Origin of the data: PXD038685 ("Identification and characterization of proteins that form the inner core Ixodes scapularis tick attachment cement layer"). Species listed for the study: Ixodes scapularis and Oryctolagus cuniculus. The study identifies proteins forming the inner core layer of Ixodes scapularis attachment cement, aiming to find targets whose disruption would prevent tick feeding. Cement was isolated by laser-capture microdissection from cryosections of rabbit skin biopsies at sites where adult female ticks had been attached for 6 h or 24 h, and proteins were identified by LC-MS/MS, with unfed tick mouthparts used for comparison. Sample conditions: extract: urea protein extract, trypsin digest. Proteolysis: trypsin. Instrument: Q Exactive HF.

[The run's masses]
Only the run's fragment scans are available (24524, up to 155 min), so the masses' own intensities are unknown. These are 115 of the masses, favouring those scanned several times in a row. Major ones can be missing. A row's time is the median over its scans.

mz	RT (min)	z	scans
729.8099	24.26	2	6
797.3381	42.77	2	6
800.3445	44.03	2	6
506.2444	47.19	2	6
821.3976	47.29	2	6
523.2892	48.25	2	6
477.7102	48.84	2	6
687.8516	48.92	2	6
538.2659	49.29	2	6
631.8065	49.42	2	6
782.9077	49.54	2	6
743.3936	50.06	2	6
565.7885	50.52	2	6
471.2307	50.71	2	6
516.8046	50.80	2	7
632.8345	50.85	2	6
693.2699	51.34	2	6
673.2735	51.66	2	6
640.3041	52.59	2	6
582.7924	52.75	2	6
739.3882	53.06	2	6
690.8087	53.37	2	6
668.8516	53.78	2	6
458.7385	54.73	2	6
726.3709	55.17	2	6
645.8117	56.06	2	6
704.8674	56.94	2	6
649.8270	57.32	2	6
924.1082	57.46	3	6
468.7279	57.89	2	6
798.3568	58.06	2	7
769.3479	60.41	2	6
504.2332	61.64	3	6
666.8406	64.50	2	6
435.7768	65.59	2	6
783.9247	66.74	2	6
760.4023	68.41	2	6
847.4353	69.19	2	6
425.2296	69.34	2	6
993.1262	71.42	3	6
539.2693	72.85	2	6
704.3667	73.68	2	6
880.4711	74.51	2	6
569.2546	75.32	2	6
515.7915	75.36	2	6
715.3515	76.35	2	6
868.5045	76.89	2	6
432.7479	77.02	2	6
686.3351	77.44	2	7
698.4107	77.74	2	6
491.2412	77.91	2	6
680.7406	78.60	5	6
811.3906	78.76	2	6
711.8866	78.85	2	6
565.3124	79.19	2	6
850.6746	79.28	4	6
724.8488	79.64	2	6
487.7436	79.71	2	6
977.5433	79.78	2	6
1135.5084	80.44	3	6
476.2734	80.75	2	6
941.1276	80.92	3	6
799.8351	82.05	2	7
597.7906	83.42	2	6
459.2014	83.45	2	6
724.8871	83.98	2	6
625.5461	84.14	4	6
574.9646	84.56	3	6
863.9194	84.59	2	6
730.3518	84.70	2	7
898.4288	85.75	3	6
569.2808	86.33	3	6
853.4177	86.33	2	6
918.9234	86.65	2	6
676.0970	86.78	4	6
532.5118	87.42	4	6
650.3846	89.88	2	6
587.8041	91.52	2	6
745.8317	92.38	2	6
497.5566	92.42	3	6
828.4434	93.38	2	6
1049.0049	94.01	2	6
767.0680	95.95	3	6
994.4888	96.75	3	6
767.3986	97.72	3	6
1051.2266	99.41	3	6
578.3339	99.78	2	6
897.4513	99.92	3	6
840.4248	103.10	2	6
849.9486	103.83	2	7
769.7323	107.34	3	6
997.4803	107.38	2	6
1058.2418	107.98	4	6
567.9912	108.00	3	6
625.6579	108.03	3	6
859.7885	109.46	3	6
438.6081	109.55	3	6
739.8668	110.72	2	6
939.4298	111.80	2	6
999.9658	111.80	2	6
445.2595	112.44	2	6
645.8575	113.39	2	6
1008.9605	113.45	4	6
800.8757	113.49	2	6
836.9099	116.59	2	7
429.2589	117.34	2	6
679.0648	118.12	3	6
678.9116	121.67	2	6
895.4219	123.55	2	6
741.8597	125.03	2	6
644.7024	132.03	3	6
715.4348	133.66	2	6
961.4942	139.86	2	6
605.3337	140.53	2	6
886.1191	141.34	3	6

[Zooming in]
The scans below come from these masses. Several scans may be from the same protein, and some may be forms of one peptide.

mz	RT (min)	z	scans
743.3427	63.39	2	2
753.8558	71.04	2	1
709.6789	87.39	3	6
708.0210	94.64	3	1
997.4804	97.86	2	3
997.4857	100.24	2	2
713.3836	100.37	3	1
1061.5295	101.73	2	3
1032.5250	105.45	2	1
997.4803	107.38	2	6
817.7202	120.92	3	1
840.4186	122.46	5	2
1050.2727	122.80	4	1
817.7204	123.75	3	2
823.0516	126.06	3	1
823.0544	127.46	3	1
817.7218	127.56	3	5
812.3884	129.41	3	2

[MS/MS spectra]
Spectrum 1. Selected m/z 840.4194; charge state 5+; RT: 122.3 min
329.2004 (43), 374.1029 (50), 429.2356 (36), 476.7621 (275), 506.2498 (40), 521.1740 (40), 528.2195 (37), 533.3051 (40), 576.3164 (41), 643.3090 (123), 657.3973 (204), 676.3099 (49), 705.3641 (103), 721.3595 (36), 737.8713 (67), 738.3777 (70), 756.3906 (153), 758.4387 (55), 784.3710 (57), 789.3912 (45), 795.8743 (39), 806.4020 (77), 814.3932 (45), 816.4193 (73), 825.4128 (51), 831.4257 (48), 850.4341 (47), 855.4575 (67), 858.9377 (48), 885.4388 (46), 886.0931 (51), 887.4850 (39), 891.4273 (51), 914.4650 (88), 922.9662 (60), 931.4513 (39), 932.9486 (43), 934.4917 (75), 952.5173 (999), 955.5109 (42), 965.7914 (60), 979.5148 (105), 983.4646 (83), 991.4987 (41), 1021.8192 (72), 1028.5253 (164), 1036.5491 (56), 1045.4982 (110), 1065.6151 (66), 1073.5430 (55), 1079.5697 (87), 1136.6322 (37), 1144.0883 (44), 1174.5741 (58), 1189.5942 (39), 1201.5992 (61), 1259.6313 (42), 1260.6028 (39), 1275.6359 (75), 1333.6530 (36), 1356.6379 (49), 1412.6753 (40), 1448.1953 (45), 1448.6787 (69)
What it could be:
#1 THPQSPHEIFHYDFKPFSFIESFENALPVIHEETK: 0.90
Source protein: a variant or close relative of Putative vitellogenin-1 (A0A4D5RGV6)
What each peak is:
476.7621	y8²⁺
506.2498	y4
533.3051	y9²⁺
576.3164	int. PVIHE
643.3090	y5
676.3099	int. PQSPHE
705.3641	int. PVIHEE
721.3595	int. PFSFIE
738.3777	y6-H2O
756.3906	y6
855.4575	y7
891.4273	b22³⁺
932.9486	b15²⁺
952.5173	y8
983.4646	b24³⁺
1136.6322	y10
1174.5741	b10

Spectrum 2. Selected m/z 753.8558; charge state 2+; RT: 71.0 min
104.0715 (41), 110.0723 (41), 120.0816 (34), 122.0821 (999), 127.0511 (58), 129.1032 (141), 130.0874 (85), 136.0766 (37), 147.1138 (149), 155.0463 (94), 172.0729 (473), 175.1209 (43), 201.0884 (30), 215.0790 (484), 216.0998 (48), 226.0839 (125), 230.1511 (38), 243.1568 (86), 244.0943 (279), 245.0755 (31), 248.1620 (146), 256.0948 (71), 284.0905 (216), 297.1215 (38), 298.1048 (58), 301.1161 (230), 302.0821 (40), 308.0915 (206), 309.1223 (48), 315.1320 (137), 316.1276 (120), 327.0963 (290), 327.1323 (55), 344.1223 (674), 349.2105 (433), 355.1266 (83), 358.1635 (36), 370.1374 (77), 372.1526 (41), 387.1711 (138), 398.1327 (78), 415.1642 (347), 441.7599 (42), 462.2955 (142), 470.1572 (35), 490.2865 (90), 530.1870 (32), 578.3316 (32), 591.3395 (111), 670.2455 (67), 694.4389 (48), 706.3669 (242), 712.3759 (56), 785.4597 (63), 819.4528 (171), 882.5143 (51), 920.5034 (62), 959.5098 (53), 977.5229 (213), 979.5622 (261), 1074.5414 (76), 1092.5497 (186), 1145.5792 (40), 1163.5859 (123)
What it could be:
#1 (+43.01)-GNEADGTIDEITTK: 0.70
Source protein: a variant or close relative of Putative vitellogenin-1 (A0A4D5RGV6), if the peptide is right
What each peak is:
129.1032	y1-H2O
130.0874	y1-NH3
147.1138	y1
201.0884	int. EA
215.0790	b2
216.0998	int. NE-CO
226.0839	int. NE-H2O
230.1511	y2-H2O
244.0943	int. NE
248.1620	y2
297.1215	int. NEA-H2O
315.1320	int. NEA
316.1276	a3
327.0963	b3-NH3
344.1223	b3
349.2105	y3
358.1635	int. IDE
398.1327	b4-NH3
415.1642	b4
462.2955	y4
530.1870	b5
591.3395	y5
670.2455	b7-H2O
706.3669	y6
819.4528	y7
920.5034	y8
959.5098	y9-H2O
977.5229	y9
1074.5414	y10-H2O
1092.5497	y10
1145.5792	y11-H2O
1163.5859	y11

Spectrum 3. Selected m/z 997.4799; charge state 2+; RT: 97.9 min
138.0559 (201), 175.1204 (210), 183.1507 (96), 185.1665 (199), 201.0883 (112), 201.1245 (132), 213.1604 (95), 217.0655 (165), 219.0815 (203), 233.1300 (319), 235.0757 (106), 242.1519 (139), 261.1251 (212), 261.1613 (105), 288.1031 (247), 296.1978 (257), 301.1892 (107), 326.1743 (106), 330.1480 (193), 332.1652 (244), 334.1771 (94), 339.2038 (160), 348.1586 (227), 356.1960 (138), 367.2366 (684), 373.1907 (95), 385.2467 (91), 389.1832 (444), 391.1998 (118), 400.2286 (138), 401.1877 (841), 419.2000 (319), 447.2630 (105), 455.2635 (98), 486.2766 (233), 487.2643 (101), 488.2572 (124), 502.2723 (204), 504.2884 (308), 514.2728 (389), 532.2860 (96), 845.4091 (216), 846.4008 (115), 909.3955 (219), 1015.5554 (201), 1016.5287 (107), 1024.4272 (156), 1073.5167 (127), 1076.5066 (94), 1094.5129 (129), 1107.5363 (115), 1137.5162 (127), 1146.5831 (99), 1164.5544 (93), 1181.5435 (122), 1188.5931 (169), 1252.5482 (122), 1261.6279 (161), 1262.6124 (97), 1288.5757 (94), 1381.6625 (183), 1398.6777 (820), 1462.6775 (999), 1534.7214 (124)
What it could be:
#1 IAM(+15.99)SIPIDIDAGM(+15.99)NMVDR: 0.45
#2 IAM(+15.99)SIPIDIDAGMNM(+15.99)VDR: 0.45
Same sequence; the site is what is uncertain.
Source protein: a variant or close relative of Putative vitellogenin-1 (A0A4D5RGV6)
What each peak is (top candidate):
175.1204	y1
326.1743	int. PID
332.1652	b3
401.1877	b4-H2O
419.2000	b4
504.2884	a5
514.2728	b5-H2O
532.2860	b5
909.3955	y8
1024.4272	y9
1073.5167	y10-CH4SO
1137.5162	y10
1252.5482	y11
1398.6777	y13-CH4SO
1462.6775	y13

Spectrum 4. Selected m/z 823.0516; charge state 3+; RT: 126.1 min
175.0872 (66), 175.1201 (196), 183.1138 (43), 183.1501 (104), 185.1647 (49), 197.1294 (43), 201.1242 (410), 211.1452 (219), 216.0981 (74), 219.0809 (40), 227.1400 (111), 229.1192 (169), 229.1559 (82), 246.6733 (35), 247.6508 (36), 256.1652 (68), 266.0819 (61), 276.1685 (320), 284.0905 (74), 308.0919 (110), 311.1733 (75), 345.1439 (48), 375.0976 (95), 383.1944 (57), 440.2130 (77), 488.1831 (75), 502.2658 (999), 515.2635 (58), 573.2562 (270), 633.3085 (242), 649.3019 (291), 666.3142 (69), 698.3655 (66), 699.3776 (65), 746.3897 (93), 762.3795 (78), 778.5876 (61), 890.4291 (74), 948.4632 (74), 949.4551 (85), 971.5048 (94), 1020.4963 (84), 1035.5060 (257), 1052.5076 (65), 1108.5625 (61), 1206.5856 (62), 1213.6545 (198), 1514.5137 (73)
What it could be:
#1 DITNEIELNM(+15.99)GWSWLM(+15.99)PETR: 0.85
Source protein: a variant or close relative of Putative vitellogenin-1 (A0A4D5RGV6)
What each peak is:
175.1201	y1
201.1242	a2
216.0981	int. TN
229.1192	b2
276.1685	y2
345.1439	int. TNE
502.2658	y4
573.2562	b5
649.3019	y5
762.3795	y6
948.4632	y7
971.5048	y8-CH4SO
1035.5060	y8

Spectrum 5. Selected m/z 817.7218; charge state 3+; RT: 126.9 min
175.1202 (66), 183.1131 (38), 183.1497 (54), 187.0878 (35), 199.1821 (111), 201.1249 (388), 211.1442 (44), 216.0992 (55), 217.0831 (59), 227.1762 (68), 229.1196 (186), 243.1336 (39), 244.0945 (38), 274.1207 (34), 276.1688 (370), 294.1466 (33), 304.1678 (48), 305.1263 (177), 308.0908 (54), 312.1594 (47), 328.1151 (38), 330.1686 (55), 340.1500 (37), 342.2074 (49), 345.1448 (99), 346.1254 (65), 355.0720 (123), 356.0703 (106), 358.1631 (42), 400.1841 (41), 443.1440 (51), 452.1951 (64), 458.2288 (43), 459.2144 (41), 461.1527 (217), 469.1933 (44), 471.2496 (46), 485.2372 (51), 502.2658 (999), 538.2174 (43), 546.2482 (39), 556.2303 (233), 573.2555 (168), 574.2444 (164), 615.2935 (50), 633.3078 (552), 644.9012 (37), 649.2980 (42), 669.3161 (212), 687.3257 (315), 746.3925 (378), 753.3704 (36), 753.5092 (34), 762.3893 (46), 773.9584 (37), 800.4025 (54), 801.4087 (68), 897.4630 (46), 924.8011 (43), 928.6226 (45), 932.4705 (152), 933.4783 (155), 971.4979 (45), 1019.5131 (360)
Relative to scan 4, the neutral mass is about 15.99 Da lighter. Recurring here: that scan's b2, b5, y1, y2 and y4. Shifted by that mass: scan 4's y5 to 633.3078, y6 to 746.3925, y7 to 932.4705, y8 to 1019.5131.
What it could be:
#1 DITNEIELNM(+15.99)GWSWLMPETR: 0.98
Source protein: a variant or close relative of Putative vitellogenin-1 (A0A4D5RGV6)
What each peak is:
175.1202	y1
201.1249	a2
216.0992	int. TN
229.1196	b2
243.1336	int. EI
244.0945	int. NE
274.1207	int. WS
276.1688	y2
312.1594	b3-H2O
330.1686	b3
345.1448	int. TNE
458.2288	y7-NH3²⁺
485.2372	y4-NH3
502.2658	y4
556.2303	b5-NH3
573.2555	b5
615.2935	y5-H2O
633.3078	y5
669.3161	b6-NH3
746.3925	y6
932.4705	y7
933.4783	y7 iso1
1019.5131	y8

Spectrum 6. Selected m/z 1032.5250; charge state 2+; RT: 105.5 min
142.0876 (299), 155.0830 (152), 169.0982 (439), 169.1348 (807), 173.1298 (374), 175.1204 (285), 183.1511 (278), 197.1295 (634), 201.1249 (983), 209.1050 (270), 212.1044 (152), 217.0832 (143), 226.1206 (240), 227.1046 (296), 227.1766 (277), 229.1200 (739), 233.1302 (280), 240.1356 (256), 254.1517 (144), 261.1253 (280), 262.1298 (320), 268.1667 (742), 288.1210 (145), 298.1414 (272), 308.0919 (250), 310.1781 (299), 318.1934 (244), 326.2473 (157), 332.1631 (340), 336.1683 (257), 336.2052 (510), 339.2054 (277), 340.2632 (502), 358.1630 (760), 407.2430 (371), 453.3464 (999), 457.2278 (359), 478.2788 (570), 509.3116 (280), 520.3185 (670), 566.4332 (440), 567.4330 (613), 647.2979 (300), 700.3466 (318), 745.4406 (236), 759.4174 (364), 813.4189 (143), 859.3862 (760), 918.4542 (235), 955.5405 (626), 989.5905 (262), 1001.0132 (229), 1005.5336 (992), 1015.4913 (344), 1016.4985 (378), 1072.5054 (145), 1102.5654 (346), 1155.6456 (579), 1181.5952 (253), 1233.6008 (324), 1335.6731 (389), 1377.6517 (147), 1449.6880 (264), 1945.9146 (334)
What it could be:
#1 DIEVFNIMM(+15.99)YGSKPIYK: 0.95
Source protein: a variant or close relative of Putative vitellogenin-1 (A0A4D5RGV6)
What each peak is:
201.1249	a2
229.1200	b2
310.1781	y2
358.1630	b3
457.2278	b4
520.3185	y4
700.3466	b6-H2O
813.4189	b7-H2O
918.4542	y15²⁺
955.5405	y8
1102.5654	y9
1233.6008	y10

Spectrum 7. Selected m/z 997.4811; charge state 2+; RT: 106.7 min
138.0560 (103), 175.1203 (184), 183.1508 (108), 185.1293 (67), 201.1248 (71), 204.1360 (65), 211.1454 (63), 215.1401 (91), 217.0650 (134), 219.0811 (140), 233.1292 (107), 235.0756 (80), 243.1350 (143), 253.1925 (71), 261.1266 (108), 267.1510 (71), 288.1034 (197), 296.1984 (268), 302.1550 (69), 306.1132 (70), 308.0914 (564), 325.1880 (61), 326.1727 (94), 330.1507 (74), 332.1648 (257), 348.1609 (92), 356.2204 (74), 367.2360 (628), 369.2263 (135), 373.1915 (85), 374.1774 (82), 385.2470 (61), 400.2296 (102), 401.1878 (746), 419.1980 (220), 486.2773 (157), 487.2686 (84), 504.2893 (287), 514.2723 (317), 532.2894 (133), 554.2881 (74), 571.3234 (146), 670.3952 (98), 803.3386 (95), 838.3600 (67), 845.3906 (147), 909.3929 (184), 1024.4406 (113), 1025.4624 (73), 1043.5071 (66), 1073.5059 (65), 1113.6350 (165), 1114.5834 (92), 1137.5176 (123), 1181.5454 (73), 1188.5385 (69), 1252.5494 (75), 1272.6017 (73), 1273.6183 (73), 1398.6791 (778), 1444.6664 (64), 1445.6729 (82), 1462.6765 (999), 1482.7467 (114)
What it could be:
#1 IAM(+15.99)SIPIDIDAGMNM(+15.99)VDR: 0.50
#2 IAM(+15.99)SIPIDIDAGM(+15.99)NMVDR: 0.45
Same sequence; the site is what is uncertain.
Source protein: a variant or close relative of Putative vitellogenin-1 (A0A4D5RGV6)
What each peak is (top candidate):
175.1203	y1
185.1293	b2
288.1034	int. AM(+15.99)S-H2O
306.1132	int. AM(+15.99)S
326.1727	int. PID
330.1507	int. M(+15.99)SI-H2O
332.1648	b3
348.1609	int. M(+15.99)SI
401.1878	b4-H2O
419.1980	b4
504.2893	a5
514.2723	b5-H2O
532.2894	b5
554.2881	int. PIDID
838.3600	y7
909.3929	y8
1024.4406	y9
1073.5059	y10-CH4SO
1137.5176	y10
1188.5385	y11-CH4SO
1252.5494	y11
1398.6791	y13-CH4SO
1444.6664	y13-H2O
1445.6729	y13-NH3
1462.6765	y13

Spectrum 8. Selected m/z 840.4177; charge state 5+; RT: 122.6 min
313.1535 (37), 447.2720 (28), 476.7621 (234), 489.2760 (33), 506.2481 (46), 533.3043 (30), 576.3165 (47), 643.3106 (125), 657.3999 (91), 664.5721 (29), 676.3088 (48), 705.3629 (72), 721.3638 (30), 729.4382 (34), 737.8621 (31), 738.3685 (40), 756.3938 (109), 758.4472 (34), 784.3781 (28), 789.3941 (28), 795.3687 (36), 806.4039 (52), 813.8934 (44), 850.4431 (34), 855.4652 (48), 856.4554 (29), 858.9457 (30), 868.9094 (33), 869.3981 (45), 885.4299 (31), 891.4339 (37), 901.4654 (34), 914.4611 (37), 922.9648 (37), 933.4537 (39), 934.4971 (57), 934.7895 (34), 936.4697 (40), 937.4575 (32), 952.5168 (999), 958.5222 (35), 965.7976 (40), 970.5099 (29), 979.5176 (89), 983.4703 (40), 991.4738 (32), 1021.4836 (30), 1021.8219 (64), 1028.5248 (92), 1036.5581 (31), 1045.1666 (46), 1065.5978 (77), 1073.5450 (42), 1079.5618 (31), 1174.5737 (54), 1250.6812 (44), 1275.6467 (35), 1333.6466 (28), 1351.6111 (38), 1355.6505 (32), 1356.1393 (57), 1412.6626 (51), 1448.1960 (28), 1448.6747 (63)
The same precursor as scan 1 and at about the same time. The peaks in common include that scan's b24³⁺, y4, y5, y6, y7, y8, y8²⁺ and y9²⁺.
What it could be:
#1 THPQSPHEIFHYDFKPFSFIESFENALPVIHEETK: 0.90
Source protein: a variant or close relative of Putative vitellogenin-1 (A0A4D5RGV6)
What each peak is:
313.1535	y5-H2O²⁺
447.2720	int. PVIH
476.7621	y8²⁺
506.2481	y4
533.3043	y9²⁺
576.3165	int. PVIHE
643.3106	y5
676.3088	int. PQSPHE
705.3629	int. PVIHEE
721.3638	int. PFSFIE
756.3938	y6
795.3687	b13²⁺
855.4652	y7
868.9094	b14²⁺
891.4339	b22³⁺
952.5168	y8
983.4703	b24³⁺
1021.4836	b25³⁺
1021.8219	b25³⁺ iso1
1045.1666	b26³⁺
1065.5978	y9
1174.5737	b10
1250.6812	y11

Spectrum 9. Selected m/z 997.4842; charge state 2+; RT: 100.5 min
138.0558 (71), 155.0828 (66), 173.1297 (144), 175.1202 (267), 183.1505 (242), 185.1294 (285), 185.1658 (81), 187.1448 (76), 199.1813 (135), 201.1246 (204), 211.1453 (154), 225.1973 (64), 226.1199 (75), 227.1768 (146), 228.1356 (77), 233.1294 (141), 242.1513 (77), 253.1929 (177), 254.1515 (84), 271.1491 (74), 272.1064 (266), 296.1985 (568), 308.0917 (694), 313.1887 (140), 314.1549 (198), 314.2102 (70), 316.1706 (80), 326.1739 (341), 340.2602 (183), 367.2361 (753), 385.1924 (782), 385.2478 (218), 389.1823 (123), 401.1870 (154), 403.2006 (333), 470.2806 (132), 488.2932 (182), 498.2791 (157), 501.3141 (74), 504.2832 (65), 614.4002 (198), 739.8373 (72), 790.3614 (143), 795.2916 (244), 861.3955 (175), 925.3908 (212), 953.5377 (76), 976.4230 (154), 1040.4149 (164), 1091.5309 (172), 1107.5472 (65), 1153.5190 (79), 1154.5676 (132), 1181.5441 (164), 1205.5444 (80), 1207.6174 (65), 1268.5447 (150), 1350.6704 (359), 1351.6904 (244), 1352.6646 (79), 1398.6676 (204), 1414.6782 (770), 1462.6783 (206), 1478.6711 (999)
What it could be:
#1 IAMSIPIDIDAGM(+15.99)NM(+15.99)VDR: 0.99
Source protein: a variant or close relative of Putative vitellogenin-1 (A0A4D5RGV6)
What each peak is:
175.1202	y1
185.1294	b2
316.1706	b3
326.1739	int. PID
385.1924	b4-H2O
403.2006	b4
498.2791	b5-H2O
739.8373	y13²⁺
861.3955	y8-CH4SO
925.3908	y8
976.4230	y9-CH4SO
1040.4149	y9
1268.5447	y11
1414.6782	y13-CH4SO
1478.6711	y13

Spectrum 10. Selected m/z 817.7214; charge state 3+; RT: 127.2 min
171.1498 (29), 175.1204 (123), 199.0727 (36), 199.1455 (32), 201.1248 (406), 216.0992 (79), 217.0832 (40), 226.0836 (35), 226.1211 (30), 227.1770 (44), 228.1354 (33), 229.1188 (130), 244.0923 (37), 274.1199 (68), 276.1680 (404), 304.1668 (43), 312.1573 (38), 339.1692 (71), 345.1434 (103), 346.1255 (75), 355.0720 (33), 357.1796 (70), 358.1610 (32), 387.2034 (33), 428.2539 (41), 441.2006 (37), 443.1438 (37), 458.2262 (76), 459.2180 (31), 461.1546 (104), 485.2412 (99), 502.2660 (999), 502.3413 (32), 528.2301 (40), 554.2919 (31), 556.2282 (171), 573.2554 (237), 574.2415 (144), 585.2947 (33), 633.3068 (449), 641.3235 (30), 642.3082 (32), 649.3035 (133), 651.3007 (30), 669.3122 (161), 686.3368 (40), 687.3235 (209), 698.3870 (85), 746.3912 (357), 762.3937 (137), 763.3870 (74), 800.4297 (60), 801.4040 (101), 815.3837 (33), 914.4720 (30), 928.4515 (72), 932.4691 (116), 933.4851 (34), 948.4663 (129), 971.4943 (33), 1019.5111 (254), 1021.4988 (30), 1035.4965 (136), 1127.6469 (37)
Same precursor as scan 5 and at about the same time. The peaks in common include that scan's b5, y1, y2, y4, y5, y6, y7 and y8.
What it could be:
#1 DITNEIELNM(+15.99)GWSWLMPETR: 0.90
Source protein: a variant or close relative of Putative vitellogenin-1 (A0A4D5RGV6)
What each peak is:
175.1204	y1
201.1248	a2
216.0992	int. TN
226.0836	int. NE-H2O
228.1354	int. LN
229.1188	b2
244.0923	int. NE
274.1199	int. WS
276.1680	y2
312.1573	b3-H2O
339.1692	int. NEI-H2O
345.1434	int. TNE
357.1796	int. NEI
387.2034	y3-H2O
458.2262	y7-NH3²⁺
485.2412	y4-NH3
502.2660	y4
556.2282	b5-NH3
573.2554	b5
633.3068	y5
669.3122	b6-NH3
686.3368	b6
746.3912	y6
815.3837	b7
932.4691	y7
1019.5111	y8

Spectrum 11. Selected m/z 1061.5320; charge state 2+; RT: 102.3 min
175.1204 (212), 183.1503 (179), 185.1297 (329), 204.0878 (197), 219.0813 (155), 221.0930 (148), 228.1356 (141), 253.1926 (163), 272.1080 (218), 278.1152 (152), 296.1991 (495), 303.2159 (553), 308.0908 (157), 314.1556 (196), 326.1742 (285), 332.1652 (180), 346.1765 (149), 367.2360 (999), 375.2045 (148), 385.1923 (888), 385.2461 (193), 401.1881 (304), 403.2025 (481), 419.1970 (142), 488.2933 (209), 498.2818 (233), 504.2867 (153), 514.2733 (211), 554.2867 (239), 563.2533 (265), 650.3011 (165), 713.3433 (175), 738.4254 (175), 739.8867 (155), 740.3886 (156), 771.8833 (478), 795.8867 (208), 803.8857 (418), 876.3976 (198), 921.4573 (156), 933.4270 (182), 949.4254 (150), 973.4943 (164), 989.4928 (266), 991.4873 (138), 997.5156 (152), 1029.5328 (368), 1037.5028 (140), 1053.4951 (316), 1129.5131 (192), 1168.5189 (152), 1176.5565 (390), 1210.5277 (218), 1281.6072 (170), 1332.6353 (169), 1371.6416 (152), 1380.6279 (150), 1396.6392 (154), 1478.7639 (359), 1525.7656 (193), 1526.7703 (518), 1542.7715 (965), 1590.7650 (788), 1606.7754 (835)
Against scan 9, this peptide measures about 128.10 Da heavier. The peaks in common include that scan's b2 and b4. Moved by the same mass: scan 9's y1 to 303.2159 (y2 here), y8 to 1053.4951 (y9 here), y9 to 1168.5189 (y10 here), y11 to 1396.6392 (y12 here), y13 to 1606.7754 (y14 here).
What it could be:
#1 IAMSIPIDIDAGM(+15.99)NM(+15.99)VDRK: 0.90
Source protein: a variant or close relative of Putative vitellogenin-1 (A0A4D5RGV6)
What each peak is:
185.1297	b2
303.2159	y2
314.1556	int. MSI-H2O
326.1742	int. PID
332.1652	int. MSI
385.1923	b4-H2O
403.2025	b4
498.2818	b5-H2O
554.2867	int. PIDID
803.8857	y14²⁺
989.4928	y9-CH4SO
1029.5328	precursor-CH4SO²⁺
1053.4951	y9
1168.5189	y10
1281.6072	y11
1332.6353	y12-CH4SO
1396.6392	y12
1542.7715	y14-CH4SO
1606.7754	y14

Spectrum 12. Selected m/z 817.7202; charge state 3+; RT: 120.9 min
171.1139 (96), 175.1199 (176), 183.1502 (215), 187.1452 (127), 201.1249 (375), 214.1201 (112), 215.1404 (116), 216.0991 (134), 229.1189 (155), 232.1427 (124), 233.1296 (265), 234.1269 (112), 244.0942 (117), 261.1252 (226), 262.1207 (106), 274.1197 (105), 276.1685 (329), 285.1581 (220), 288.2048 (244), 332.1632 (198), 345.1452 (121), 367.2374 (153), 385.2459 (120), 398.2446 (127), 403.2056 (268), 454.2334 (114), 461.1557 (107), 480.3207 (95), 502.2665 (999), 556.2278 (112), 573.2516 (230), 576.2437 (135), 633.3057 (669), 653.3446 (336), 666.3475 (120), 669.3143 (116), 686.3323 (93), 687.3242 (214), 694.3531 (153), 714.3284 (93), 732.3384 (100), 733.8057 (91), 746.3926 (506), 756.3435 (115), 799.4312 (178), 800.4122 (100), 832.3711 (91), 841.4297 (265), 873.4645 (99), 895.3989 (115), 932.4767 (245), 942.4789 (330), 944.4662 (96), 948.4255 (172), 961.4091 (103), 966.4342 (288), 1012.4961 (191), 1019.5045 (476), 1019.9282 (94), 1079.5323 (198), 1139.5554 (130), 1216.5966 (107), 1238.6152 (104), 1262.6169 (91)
The same precursor as scan 10, but 6 min earlier. The peaks in common include scan 10's b6, y1, y2, y4, y5, y6, y7 and y8.
What it could be:
#1 DITNEIELNM(+15.99)GWSWLMPETR: 0.99
Source protein: a variant or close relative of Putative vitellogenin-1 (A0A4D5RGV6)
What each peak is:
175.1199	y1
201.1249	a2
229.1189	b2
276.1685	y2
345.1452	int. TNE
502.2665	y4
556.2278	b5-NH3
573.2516	b5
633.3057	y5
669.3143	b6-NH3
686.3323	b6
746.3926	y6
932.4767	y7
1019.5045	y8
1262.6169	y10

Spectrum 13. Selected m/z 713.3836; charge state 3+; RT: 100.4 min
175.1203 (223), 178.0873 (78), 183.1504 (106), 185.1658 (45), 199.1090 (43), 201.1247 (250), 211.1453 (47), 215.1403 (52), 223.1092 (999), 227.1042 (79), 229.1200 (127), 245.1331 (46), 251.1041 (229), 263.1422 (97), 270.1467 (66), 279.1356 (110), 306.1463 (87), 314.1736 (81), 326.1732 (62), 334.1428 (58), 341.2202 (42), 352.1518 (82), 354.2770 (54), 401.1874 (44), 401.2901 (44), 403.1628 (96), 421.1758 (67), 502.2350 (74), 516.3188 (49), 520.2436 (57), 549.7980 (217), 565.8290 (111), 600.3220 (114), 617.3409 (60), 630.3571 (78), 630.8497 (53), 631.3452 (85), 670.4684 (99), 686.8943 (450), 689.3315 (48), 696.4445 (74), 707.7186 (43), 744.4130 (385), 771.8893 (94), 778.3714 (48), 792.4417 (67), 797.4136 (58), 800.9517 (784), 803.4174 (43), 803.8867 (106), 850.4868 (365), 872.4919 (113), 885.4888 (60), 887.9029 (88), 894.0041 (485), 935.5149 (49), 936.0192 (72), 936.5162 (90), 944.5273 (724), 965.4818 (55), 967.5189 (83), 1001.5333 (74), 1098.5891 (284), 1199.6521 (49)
What it could be:
#1 SYTSVIDLEMILRGQKER: 0.99
Source protein: a variant or close relative of Putative vitellogenin-1 (A0A4D5RGV6)
What each peak is:
175.1203	y1
201.1247	int. ID-CO
223.1092	a2
229.1200	int. ID
245.1331	int. MI
251.1041	b2
334.1428	b3-H2O
352.1518	b3
421.1758	b4-H2O
520.2436	b5-H2O
565.8290	y9²⁺
617.3409	y5
630.3571	y10²⁺
686.8943	y11²⁺
707.7186	precursor-NH3³⁺
744.4130	y12²⁺
792.4417	y13-NH3²⁺
800.9517	y13²⁺
850.4868	y14²⁺
885.4888	y15-NH3²⁺
894.0041	y15²⁺
935.5149	y16-H2O²⁺
936.0192	y16-NH3²⁺
936.5162	y16-NH3²⁺ iso1
944.5273	y16²⁺

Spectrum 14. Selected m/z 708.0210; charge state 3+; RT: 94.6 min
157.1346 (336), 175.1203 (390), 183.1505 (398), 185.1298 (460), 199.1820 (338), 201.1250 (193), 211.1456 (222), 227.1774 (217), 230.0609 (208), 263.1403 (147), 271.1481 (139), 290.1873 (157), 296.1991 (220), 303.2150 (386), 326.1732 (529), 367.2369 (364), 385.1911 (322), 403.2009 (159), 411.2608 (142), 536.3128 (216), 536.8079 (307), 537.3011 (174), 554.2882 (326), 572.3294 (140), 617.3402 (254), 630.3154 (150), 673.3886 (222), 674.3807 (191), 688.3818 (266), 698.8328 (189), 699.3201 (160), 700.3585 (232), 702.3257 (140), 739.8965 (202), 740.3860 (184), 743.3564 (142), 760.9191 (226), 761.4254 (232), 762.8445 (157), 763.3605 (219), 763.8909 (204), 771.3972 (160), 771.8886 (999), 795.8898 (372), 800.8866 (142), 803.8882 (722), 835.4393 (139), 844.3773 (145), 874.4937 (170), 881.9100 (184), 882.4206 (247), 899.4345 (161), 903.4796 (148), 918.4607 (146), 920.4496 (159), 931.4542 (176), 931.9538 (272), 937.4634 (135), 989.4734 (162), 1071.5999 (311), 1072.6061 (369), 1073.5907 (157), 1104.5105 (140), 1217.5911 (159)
Same neutral mass as scan 11, in a different charge state, but 8 min earlier. The peaks in common include that scan's b2, b4, y2 and y14²⁺.
What it could be:
#1 IAMSIPIDIDAGM(+15.99)NM(+15.99)VDRK: 0.60
Source protein: a variant or close relative of Putative vitellogenin-1 (A0A4D5RGV6), if the peptide is right
What each peak is:
157.1346	a2
185.1298	b2
303.2150	y2
385.1911	b4-H2O
403.2009	b4
803.8882	y14²⁺
1104.5105	y10-CH4SO
1217.5911	y11-CH4SO

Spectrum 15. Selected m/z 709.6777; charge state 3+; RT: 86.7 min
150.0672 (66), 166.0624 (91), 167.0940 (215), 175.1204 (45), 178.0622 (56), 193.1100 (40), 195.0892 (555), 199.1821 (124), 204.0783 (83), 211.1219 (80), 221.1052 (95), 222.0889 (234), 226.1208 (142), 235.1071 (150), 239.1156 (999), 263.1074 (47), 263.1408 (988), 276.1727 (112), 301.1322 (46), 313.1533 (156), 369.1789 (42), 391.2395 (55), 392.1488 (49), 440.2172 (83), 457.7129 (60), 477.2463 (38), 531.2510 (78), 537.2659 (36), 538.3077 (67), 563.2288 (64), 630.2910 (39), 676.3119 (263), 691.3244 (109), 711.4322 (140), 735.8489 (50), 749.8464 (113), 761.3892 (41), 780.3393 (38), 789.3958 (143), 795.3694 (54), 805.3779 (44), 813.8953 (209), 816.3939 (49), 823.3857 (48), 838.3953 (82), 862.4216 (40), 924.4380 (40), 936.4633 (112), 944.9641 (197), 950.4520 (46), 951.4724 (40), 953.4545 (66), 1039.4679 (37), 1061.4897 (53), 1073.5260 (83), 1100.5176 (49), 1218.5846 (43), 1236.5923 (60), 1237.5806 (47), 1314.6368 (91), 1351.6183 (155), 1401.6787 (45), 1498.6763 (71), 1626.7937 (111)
What it could be:
#1 THPQSPHEIFHYDFKPF: 0.99
Source protein: a variant or close relative of Putative vitellogenin-1 (A0A4D5RGV6)
What each peak is:
211.1219	a2
221.1052	b2-H2O
239.1156	b2
263.1408	y2
313.1533	int. PQS
391.2395	y3
457.7129	b8²⁺
477.2463	int. PHEI
538.3077	y4
563.2288	int. FHYD
630.2910	b6-H2O
676.3119	int. PQSPHE
795.3694	b13²⁺
816.3939	y6
823.3857	y13-H2O²⁺
924.4380	b15-NH3²⁺
936.4633	y15-NH3²⁺
944.9641	y15²⁺
953.4545	y7
1100.5176	y8

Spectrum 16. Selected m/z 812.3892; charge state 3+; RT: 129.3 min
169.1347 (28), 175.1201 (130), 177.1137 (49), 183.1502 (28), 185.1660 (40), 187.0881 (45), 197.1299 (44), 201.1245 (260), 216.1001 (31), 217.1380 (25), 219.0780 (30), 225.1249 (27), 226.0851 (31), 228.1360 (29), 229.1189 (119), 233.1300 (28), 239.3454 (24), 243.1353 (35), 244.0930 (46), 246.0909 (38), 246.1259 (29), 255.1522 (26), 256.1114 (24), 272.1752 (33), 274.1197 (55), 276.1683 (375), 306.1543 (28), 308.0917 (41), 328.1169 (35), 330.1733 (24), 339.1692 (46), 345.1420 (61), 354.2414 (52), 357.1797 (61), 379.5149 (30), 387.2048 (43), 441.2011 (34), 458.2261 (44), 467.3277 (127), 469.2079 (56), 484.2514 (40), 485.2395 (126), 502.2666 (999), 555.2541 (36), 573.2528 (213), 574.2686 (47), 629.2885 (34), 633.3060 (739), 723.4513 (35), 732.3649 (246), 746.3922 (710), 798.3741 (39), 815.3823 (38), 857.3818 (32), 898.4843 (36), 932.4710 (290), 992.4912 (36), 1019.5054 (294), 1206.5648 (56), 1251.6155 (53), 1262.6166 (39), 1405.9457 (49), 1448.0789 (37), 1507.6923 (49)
Against scan 12, this peptide measures about 15.99 Da lighter. Recurring here: scan 12's y1, y2, y4, y5, y6, y7, y8 and y10.
What it could be:
#1 DITNEIELNMGWSWLMPETR: 0.99
Source protein: a variant or close relative of Putative vitellogenin-1 (A0A4D5RGV6)
What each peak is:
175.1201	y1
201.1245	a2
216.1001	int. TN
225.1249	int. EI-H2O
226.0851	int. NE-H2O
228.1360	int. LN
229.1189	b2
243.1353	int. EI
244.0930	int. NE
246.0909	int. NM
246.1259	int. WS-CO
256.1114	int. WS-H2O
274.1197	int. WS
276.1683	y2
339.1692	int. NEI-H2O
345.1420	int. TNE
357.1797	int. NEI
387.2048	y3-H2O
458.2261	y7-NH3²⁺
484.2514	y4-H2O
485.2395	y4-NH3
502.2666	y4
573.2528	b5
633.3060	y5
746.3922	y6
815.3823	b7
932.4710	y7
1019.5054	y8
1262.6166	y10
1507.6923	y12

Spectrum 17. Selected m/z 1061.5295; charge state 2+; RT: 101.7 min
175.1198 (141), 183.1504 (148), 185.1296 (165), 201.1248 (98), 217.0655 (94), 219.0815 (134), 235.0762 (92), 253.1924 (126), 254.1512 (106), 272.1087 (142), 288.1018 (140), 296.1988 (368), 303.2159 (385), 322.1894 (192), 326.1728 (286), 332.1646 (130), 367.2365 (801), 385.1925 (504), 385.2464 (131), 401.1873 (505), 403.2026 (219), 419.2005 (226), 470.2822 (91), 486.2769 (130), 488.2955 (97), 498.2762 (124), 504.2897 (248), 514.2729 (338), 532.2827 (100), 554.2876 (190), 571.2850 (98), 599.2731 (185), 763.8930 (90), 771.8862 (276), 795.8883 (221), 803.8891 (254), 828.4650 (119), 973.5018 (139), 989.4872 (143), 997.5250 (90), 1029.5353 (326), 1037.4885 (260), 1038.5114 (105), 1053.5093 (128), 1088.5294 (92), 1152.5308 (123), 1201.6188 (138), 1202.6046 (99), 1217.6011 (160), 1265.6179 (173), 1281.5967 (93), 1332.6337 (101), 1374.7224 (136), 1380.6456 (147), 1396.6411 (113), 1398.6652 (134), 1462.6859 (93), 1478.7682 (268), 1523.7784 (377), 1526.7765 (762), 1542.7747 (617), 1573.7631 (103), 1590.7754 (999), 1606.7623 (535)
What it could be:
#1 IAM(+15.99)SIPIDIDAGM(+15.99)NMVDRK: 0.55
#2 IAM(+15.99)SIPIDIDAGMNM(+15.99)VDRK: 0.40
Same sequence; the site is what is uncertain.
Source protein: a variant or close relative of Putative vitellogenin-1 (A0A4D5RGV6)
What each peak is (top candidate):
185.1296	b2
303.2159	y2
326.1728	int. PID
332.1646	b3
401.1873	b4-H2O
419.2005	b4
504.2897	a5
514.2729	b5-H2O
532.2827	b5
554.2876	int. PIDID
763.8930	y14-CH4SO²⁺
795.8883	y14²⁺
1029.5353	precursor-CH4SO²⁺
1037.4885	y9
1088.5294	y10-CH4SO
1152.5308	y10
1265.6179	y11
1380.6456	y12
1526.7765	y14-CH4SO
1573.7631	y14-NH3
1590.7754	y14

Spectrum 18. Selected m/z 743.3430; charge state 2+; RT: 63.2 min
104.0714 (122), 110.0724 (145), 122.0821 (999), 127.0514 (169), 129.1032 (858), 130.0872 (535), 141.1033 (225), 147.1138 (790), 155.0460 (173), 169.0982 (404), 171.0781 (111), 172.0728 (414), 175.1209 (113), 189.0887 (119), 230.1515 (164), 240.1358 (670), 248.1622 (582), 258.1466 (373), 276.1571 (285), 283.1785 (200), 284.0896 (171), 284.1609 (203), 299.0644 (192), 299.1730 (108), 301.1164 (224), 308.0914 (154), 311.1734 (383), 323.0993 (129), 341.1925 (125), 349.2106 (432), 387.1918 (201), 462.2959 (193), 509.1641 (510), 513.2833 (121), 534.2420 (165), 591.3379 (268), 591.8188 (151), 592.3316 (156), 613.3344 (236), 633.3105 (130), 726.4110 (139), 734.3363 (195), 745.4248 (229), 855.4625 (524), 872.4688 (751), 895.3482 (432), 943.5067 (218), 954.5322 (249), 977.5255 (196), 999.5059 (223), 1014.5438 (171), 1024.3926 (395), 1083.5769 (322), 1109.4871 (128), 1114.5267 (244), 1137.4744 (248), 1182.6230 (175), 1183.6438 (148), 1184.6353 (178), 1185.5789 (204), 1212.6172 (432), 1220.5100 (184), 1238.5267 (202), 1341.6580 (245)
What it could be:
#1 GNEADGTIDEITTK with a sodium ion in place of a proton (+21.982 Da); the site is not settled: 0.90
Source protein: a variant or close relative of Putative vitellogenin-1 (A0A4D5RGV6)
What each peak is:
129.1032	y1-H2O
130.0872	y1-NH3
147.1138	y1
155.0460	b2-NH3
172.0728	b2
230.1515	y2-H2O
248.1622	y2
284.0896	b3-NH3
301.1164	b3
349.2106	y3
387.1918	int. DGTI
462.2959	y4
591.3379	y5
734.3363	precursor-H2O²⁺
895.3482	b9
999.5059	y9
1024.3926	b10
1109.4871	a11
1114.5267	y10
1137.4744	b11
1185.5789	y11
1220.5100	b12-H2O
1238.5267	b12

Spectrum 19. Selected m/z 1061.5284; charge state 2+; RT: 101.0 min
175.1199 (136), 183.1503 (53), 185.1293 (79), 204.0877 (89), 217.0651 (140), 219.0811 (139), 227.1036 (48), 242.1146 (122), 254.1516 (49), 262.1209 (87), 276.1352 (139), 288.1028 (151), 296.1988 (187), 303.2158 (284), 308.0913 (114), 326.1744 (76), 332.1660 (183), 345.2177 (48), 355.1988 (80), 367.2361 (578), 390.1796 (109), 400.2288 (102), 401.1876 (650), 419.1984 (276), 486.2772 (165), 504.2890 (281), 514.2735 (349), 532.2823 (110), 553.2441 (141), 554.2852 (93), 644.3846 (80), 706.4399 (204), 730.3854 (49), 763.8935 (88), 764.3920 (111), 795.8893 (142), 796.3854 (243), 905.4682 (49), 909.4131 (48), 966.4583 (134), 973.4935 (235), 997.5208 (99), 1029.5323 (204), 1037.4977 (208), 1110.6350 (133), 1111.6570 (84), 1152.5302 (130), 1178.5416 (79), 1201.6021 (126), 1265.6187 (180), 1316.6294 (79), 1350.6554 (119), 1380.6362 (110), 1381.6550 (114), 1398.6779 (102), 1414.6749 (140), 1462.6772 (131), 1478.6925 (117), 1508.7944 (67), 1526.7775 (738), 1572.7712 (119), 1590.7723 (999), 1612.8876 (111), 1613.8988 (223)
What it could be:
#1 IAM(+15.99)SIPIDIDAGMNM(+15.99)VDRK: 0.55
#2 IAM(+15.99)SIPIDIDAGM(+15.99)NMVDRK: 0.40
Same sequence; the site is what is uncertain.
Source protein: a variant or close relative of Putative vitellogenin-1 (A0A4D5RGV6)
What each peak is (top candidate):
185.1293	b2
303.2158	y2
326.1744	int. PID
332.1660	b3
355.1988	b4-CH4SO
400.2288	y3-H2O
401.1876	b4-H2O
419.1984	b4
504.2890	a5
514.2735	b5-H2O
532.2823	b5
554.2852	int. PIDID
763.8935	y14-CH4SO²⁺
764.3920	y14-CH4SO²⁺ iso1
795.8893	y14²⁺
796.3854	y14²⁺ iso1
966.4583	y8
973.4935	y9-CH4SO
1029.5323	precursor-CH4SO²⁺
1037.4977	y9
1152.5302	y10
1201.6021	y11-CH4SO
1265.6187	y11
1316.6294	y12-CH4SO
1380.6362	y12
1526.7775	y14-CH4SO
1572.7712	y14-H2O
1590.7723	y14

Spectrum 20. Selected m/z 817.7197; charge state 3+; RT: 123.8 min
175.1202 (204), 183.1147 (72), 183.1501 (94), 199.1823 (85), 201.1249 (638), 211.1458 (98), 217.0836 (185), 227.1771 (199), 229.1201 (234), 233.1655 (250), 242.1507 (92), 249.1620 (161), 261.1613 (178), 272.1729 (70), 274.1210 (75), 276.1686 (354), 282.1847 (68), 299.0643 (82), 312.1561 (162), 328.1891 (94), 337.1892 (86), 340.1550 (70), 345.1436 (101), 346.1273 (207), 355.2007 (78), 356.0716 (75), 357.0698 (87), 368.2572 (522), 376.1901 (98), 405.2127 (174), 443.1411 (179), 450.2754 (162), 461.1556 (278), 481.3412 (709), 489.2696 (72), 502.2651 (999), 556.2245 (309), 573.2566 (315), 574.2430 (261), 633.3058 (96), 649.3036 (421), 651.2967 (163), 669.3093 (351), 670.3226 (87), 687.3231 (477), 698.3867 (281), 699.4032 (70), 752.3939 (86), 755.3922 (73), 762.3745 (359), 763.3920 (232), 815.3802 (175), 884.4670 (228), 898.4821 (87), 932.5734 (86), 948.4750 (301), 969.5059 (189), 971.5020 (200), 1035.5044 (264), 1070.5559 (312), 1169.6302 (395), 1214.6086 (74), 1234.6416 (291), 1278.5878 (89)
Same precursor as scan 12, but 3 min later. A modification may sit on another residue here, which would move the fragments between the two sites. Recurring here: scan 12's b2, b5, y1, y2 and y4.
What it could be:
#1 DITNEIELNMGWSWLM(+15.99)PETR: 0.99
Source protein: a variant or close relative of Putative vitellogenin-1 (A0A4D5RGV6)
What each peak is:
175.1202	y1
201.1249	a2
229.1201	b2
276.1686	y2
312.1561	b3-H2O
345.1436	int. TNE
405.2127	y3
502.2651	y4
556.2245	b5-NH3
573.2566	b5
649.3036	y5
669.3093	b6-NH3
698.3867	y6-CH4SO
815.3802	b7
884.4670	y7-CH4SO
948.4750	y7
971.5020	y8-CH4SO
1035.5044	y8
1214.6086	y10-CH4SO

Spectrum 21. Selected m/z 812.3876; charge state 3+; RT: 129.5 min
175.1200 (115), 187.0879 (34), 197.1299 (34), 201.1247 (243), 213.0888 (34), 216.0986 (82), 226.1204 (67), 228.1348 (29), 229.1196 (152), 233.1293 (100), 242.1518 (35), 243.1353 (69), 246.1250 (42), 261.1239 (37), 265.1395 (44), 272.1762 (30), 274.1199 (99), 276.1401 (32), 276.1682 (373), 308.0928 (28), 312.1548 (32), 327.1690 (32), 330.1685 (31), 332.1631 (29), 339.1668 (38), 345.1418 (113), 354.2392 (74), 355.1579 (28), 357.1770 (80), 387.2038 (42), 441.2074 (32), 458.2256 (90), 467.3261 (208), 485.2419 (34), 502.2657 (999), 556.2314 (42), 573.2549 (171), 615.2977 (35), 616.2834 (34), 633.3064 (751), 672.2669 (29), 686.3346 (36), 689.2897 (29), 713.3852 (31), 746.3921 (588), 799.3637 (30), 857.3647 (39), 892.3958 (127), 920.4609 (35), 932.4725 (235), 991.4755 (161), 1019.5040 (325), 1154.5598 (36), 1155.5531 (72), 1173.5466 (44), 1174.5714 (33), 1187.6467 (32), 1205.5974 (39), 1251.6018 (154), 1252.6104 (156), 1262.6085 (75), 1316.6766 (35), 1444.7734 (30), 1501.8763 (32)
The same precursor as scan 16 and at about the same time. The peaks in common include that scan's y1, y2, y4, y5, y6, y7, y8 and y10.
What it could be:
#1 DITNEIELNMGWSWLMPETR: 0.99
Source protein: a variant or close relative of Putative vitellogenin-1 (A0A4D5RGV6)
What each peak is:
175.1200	y1
201.1247	a2
216.0986	int. TN
228.1348	int. LN
229.1196	b2
243.1353	int. EI
246.1250	int. WS-CO
274.1199	int. WS
276.1682	y2
312.1548	b3-H2O
330.1685	b3
339.1668	int. NEI-H2O
345.1418	int. TNE
357.1770	int. NEI
387.2038	y3-H2O
458.2256	y7-NH3²⁺
485.2419	y4-NH3
502.2657	y4
556.2314	b5-NH3
573.2549	b5
615.2977	y5-H2O
616.2834	y5-NH3
633.3064	y5
686.3346	b6
746.3921	y6
932.4725	y7
1019.5040	y8
1173.5466	b10
1262.6085	y10

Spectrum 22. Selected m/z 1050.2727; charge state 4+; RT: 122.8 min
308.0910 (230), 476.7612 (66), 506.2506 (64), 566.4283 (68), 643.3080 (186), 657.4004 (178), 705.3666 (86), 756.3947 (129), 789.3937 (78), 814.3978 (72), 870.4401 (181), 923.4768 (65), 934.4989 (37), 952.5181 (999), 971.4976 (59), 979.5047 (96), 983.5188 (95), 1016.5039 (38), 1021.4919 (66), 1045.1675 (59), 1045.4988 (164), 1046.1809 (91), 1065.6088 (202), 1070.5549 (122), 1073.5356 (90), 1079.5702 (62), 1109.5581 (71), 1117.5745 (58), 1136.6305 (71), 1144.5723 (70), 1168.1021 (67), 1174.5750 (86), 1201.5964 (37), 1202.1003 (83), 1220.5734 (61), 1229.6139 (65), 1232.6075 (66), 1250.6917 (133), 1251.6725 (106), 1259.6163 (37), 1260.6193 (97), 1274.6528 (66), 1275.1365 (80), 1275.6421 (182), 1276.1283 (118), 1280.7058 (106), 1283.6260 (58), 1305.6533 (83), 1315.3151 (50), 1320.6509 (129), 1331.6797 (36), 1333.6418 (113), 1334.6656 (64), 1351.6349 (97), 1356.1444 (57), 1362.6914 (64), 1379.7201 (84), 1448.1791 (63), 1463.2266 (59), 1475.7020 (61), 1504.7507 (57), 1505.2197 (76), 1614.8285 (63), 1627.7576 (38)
Same neutral mass as scan 1, at another charge. Shared peaks include scan 1's b10, y4, y5, y6, y8, y8²⁺ and y10.
What it could be:
#1 THPQSPHEIFHYDFKPFSFIESFENALPVIHEETK: 0.90
Source protein: a variant or close relative of Putative vitellogenin-1 (A0A4D5RGV6)
What each peak is:
476.7612	y8²⁺
506.2506	y4
643.3080	y5
705.3666	int. PVIHEE
756.3947	y6
870.4401	y22³⁺
934.4989	y8-H2O
952.5181	y8
1021.4919	b25³⁺
1045.1675	b26³⁺
1045.4988	b26³⁺ iso1
1065.6088	y9
1136.6305	y10
1174.5750	b10
1250.6917	y11
1274.6528	b32³⁺
1320.6509	y33³⁺
1362.6914	y23²⁺
1379.7201	y12

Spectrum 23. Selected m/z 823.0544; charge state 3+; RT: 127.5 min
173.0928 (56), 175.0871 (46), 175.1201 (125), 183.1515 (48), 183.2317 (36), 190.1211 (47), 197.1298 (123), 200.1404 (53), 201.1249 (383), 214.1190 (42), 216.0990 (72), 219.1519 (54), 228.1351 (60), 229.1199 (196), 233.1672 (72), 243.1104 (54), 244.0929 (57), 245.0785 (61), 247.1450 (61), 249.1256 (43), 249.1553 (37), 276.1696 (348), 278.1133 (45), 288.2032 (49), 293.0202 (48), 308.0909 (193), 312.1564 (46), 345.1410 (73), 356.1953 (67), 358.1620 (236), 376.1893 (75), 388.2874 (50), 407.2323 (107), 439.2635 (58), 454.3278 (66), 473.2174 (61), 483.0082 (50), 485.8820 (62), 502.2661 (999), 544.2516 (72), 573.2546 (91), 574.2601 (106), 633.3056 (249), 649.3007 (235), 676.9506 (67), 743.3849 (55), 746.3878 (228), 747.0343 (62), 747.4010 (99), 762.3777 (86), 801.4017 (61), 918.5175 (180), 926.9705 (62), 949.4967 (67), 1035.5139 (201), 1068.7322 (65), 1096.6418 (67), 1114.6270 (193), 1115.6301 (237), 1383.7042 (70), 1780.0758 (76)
The same precursor as scan 4. The peaks in common include that scan's b2, b5, y1, y2, y4 and y5.
What it could be:
#1 DITNEIELNM(+15.99)GWSWLM(+15.99)PETR: 0.85
#2 DITNEIELNM(+15.99)GWSW(+15.99)LMPETR: 0.05
Same sequence; the site is what is uncertain.
Source protein: a variant or close relative of Putative vitellogenin-1 (A0A4D5RGV6)
What each peak is (top candidate):
175.1201	y1
201.1249	a2
229.1199	b2
276.1696	y2
312.1564	b3-H2O
345.1410	int. TNE
502.2661	y4
573.2546	b5
649.3007	y5

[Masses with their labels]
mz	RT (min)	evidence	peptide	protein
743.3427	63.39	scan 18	GNEADGTIDEITTK + a sodium ion in place of a proton (+21.982 Da) (site open)	a variant or close relative of Putative vitellogenin-1 (A0A4D5RGV6)
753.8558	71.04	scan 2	(+43.01)-GNEADGTIDEITTK (uncertain)	a variant or close relative of Putative vitellogenin-1 (A0A4D5RGV6), if the peptide is right
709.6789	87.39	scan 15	THPQSPHEIFHYDFKPF	a variant or close relative of Putative vitellogenin-1 (A0A4D5RGV6)
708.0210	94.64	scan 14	IAMSIPIDIDAGM(+15.99)NM(+15.99)VDRK (uncertain)	a variant or close relative of Putative vitellogenin-1 (A0A4D5RGV6), if the peptide is right
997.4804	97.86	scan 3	IAM(+15.99)SIPIDIDAGM(+15.99)NMVDR (site uncertain)	a variant or close relative of Putative vitellogenin-1 (A0A4D5RGV6)
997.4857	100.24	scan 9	IAMSIPIDIDAGM(+15.99)NM(+15.99)VDR	a variant or close relative of Putative vitellogenin-1 (A0A4D5RGV6)
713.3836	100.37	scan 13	SYTSVIDLEMILRGQKER	a variant or close relative of Putative vitellogenin-1 (A0A4D5RGV6)
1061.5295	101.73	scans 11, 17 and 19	IAMSIPIDIDAGM(+15.99)NM(+15.99)VDRK	a variant or close relative of Putative vitellogenin-1 (A0A4D5RGV6)
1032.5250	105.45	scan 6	DIEVFNIMM(+15.99)YGSKPIYK	a variant or close relative of Putative vitellogenin-1 (A0A4D5RGV6)
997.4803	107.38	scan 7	IAM(+15.99)SIPIDIDAGMNM(+15.99)VDR (site uncertain)	a variant or close relative of Putative vitellogenin-1 (A0A4D5RGV6)
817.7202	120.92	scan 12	DITNEIELNM(+15.99)GWSWLMPETR	a variant or close relative of Putative vitellogenin-1 (A0A4D5RGV6)
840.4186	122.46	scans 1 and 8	THPQSPHEIFHYDFKPFSFIESFENALPVIHEETK	a variant or close relative of Putative vitellogenin-1 (A0A4D5RGV6)
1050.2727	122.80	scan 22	THPQSPHEIFHYDFKPFSFIESFENALPVIHEETK	a variant or close relative of Putative vitellogenin-1 (A0A4D5RGV6)
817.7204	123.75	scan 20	DITNEIELNMGWSWLM(+15.99)PETR	a variant or close relative of Putative vitellogenin-1 (A0A4D5RGV6)
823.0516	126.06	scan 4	DITNEIELNM(+15.99)GWSWLM(+15.99)PETR	a variant or close relative of Putative vitellogenin-1 (A0A4D5RGV6)
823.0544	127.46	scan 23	DITNEIELNM(+15.99)GWSWLM(+15.99)PETR (site uncertain)	a variant or close relative of Putative vitellogenin-1 (A0A4D5RGV6)
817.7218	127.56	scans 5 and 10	DITNEIELNM(+15.99)GWSWLMPETR	a variant or close relative of Putative vitellogenin-1 (A0A4D5RGV6)
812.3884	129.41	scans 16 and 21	DITNEIELNMGWSWLMPETR	a variant or close relative of Putative vitellogenin-1 (A0A4D5RGV6)

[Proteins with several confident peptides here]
- Scans 1, 3, 4, 5, 6, 7, 8, 9, 10, 11, 12, 13, 15, 16, 17, 18, 19, 20, 21, 22 and 23: 8 peptides of Putative vitellogenin-1 (A0A4D5RGV6) or of its close relatives. Scans 2 and 14 may belong here too.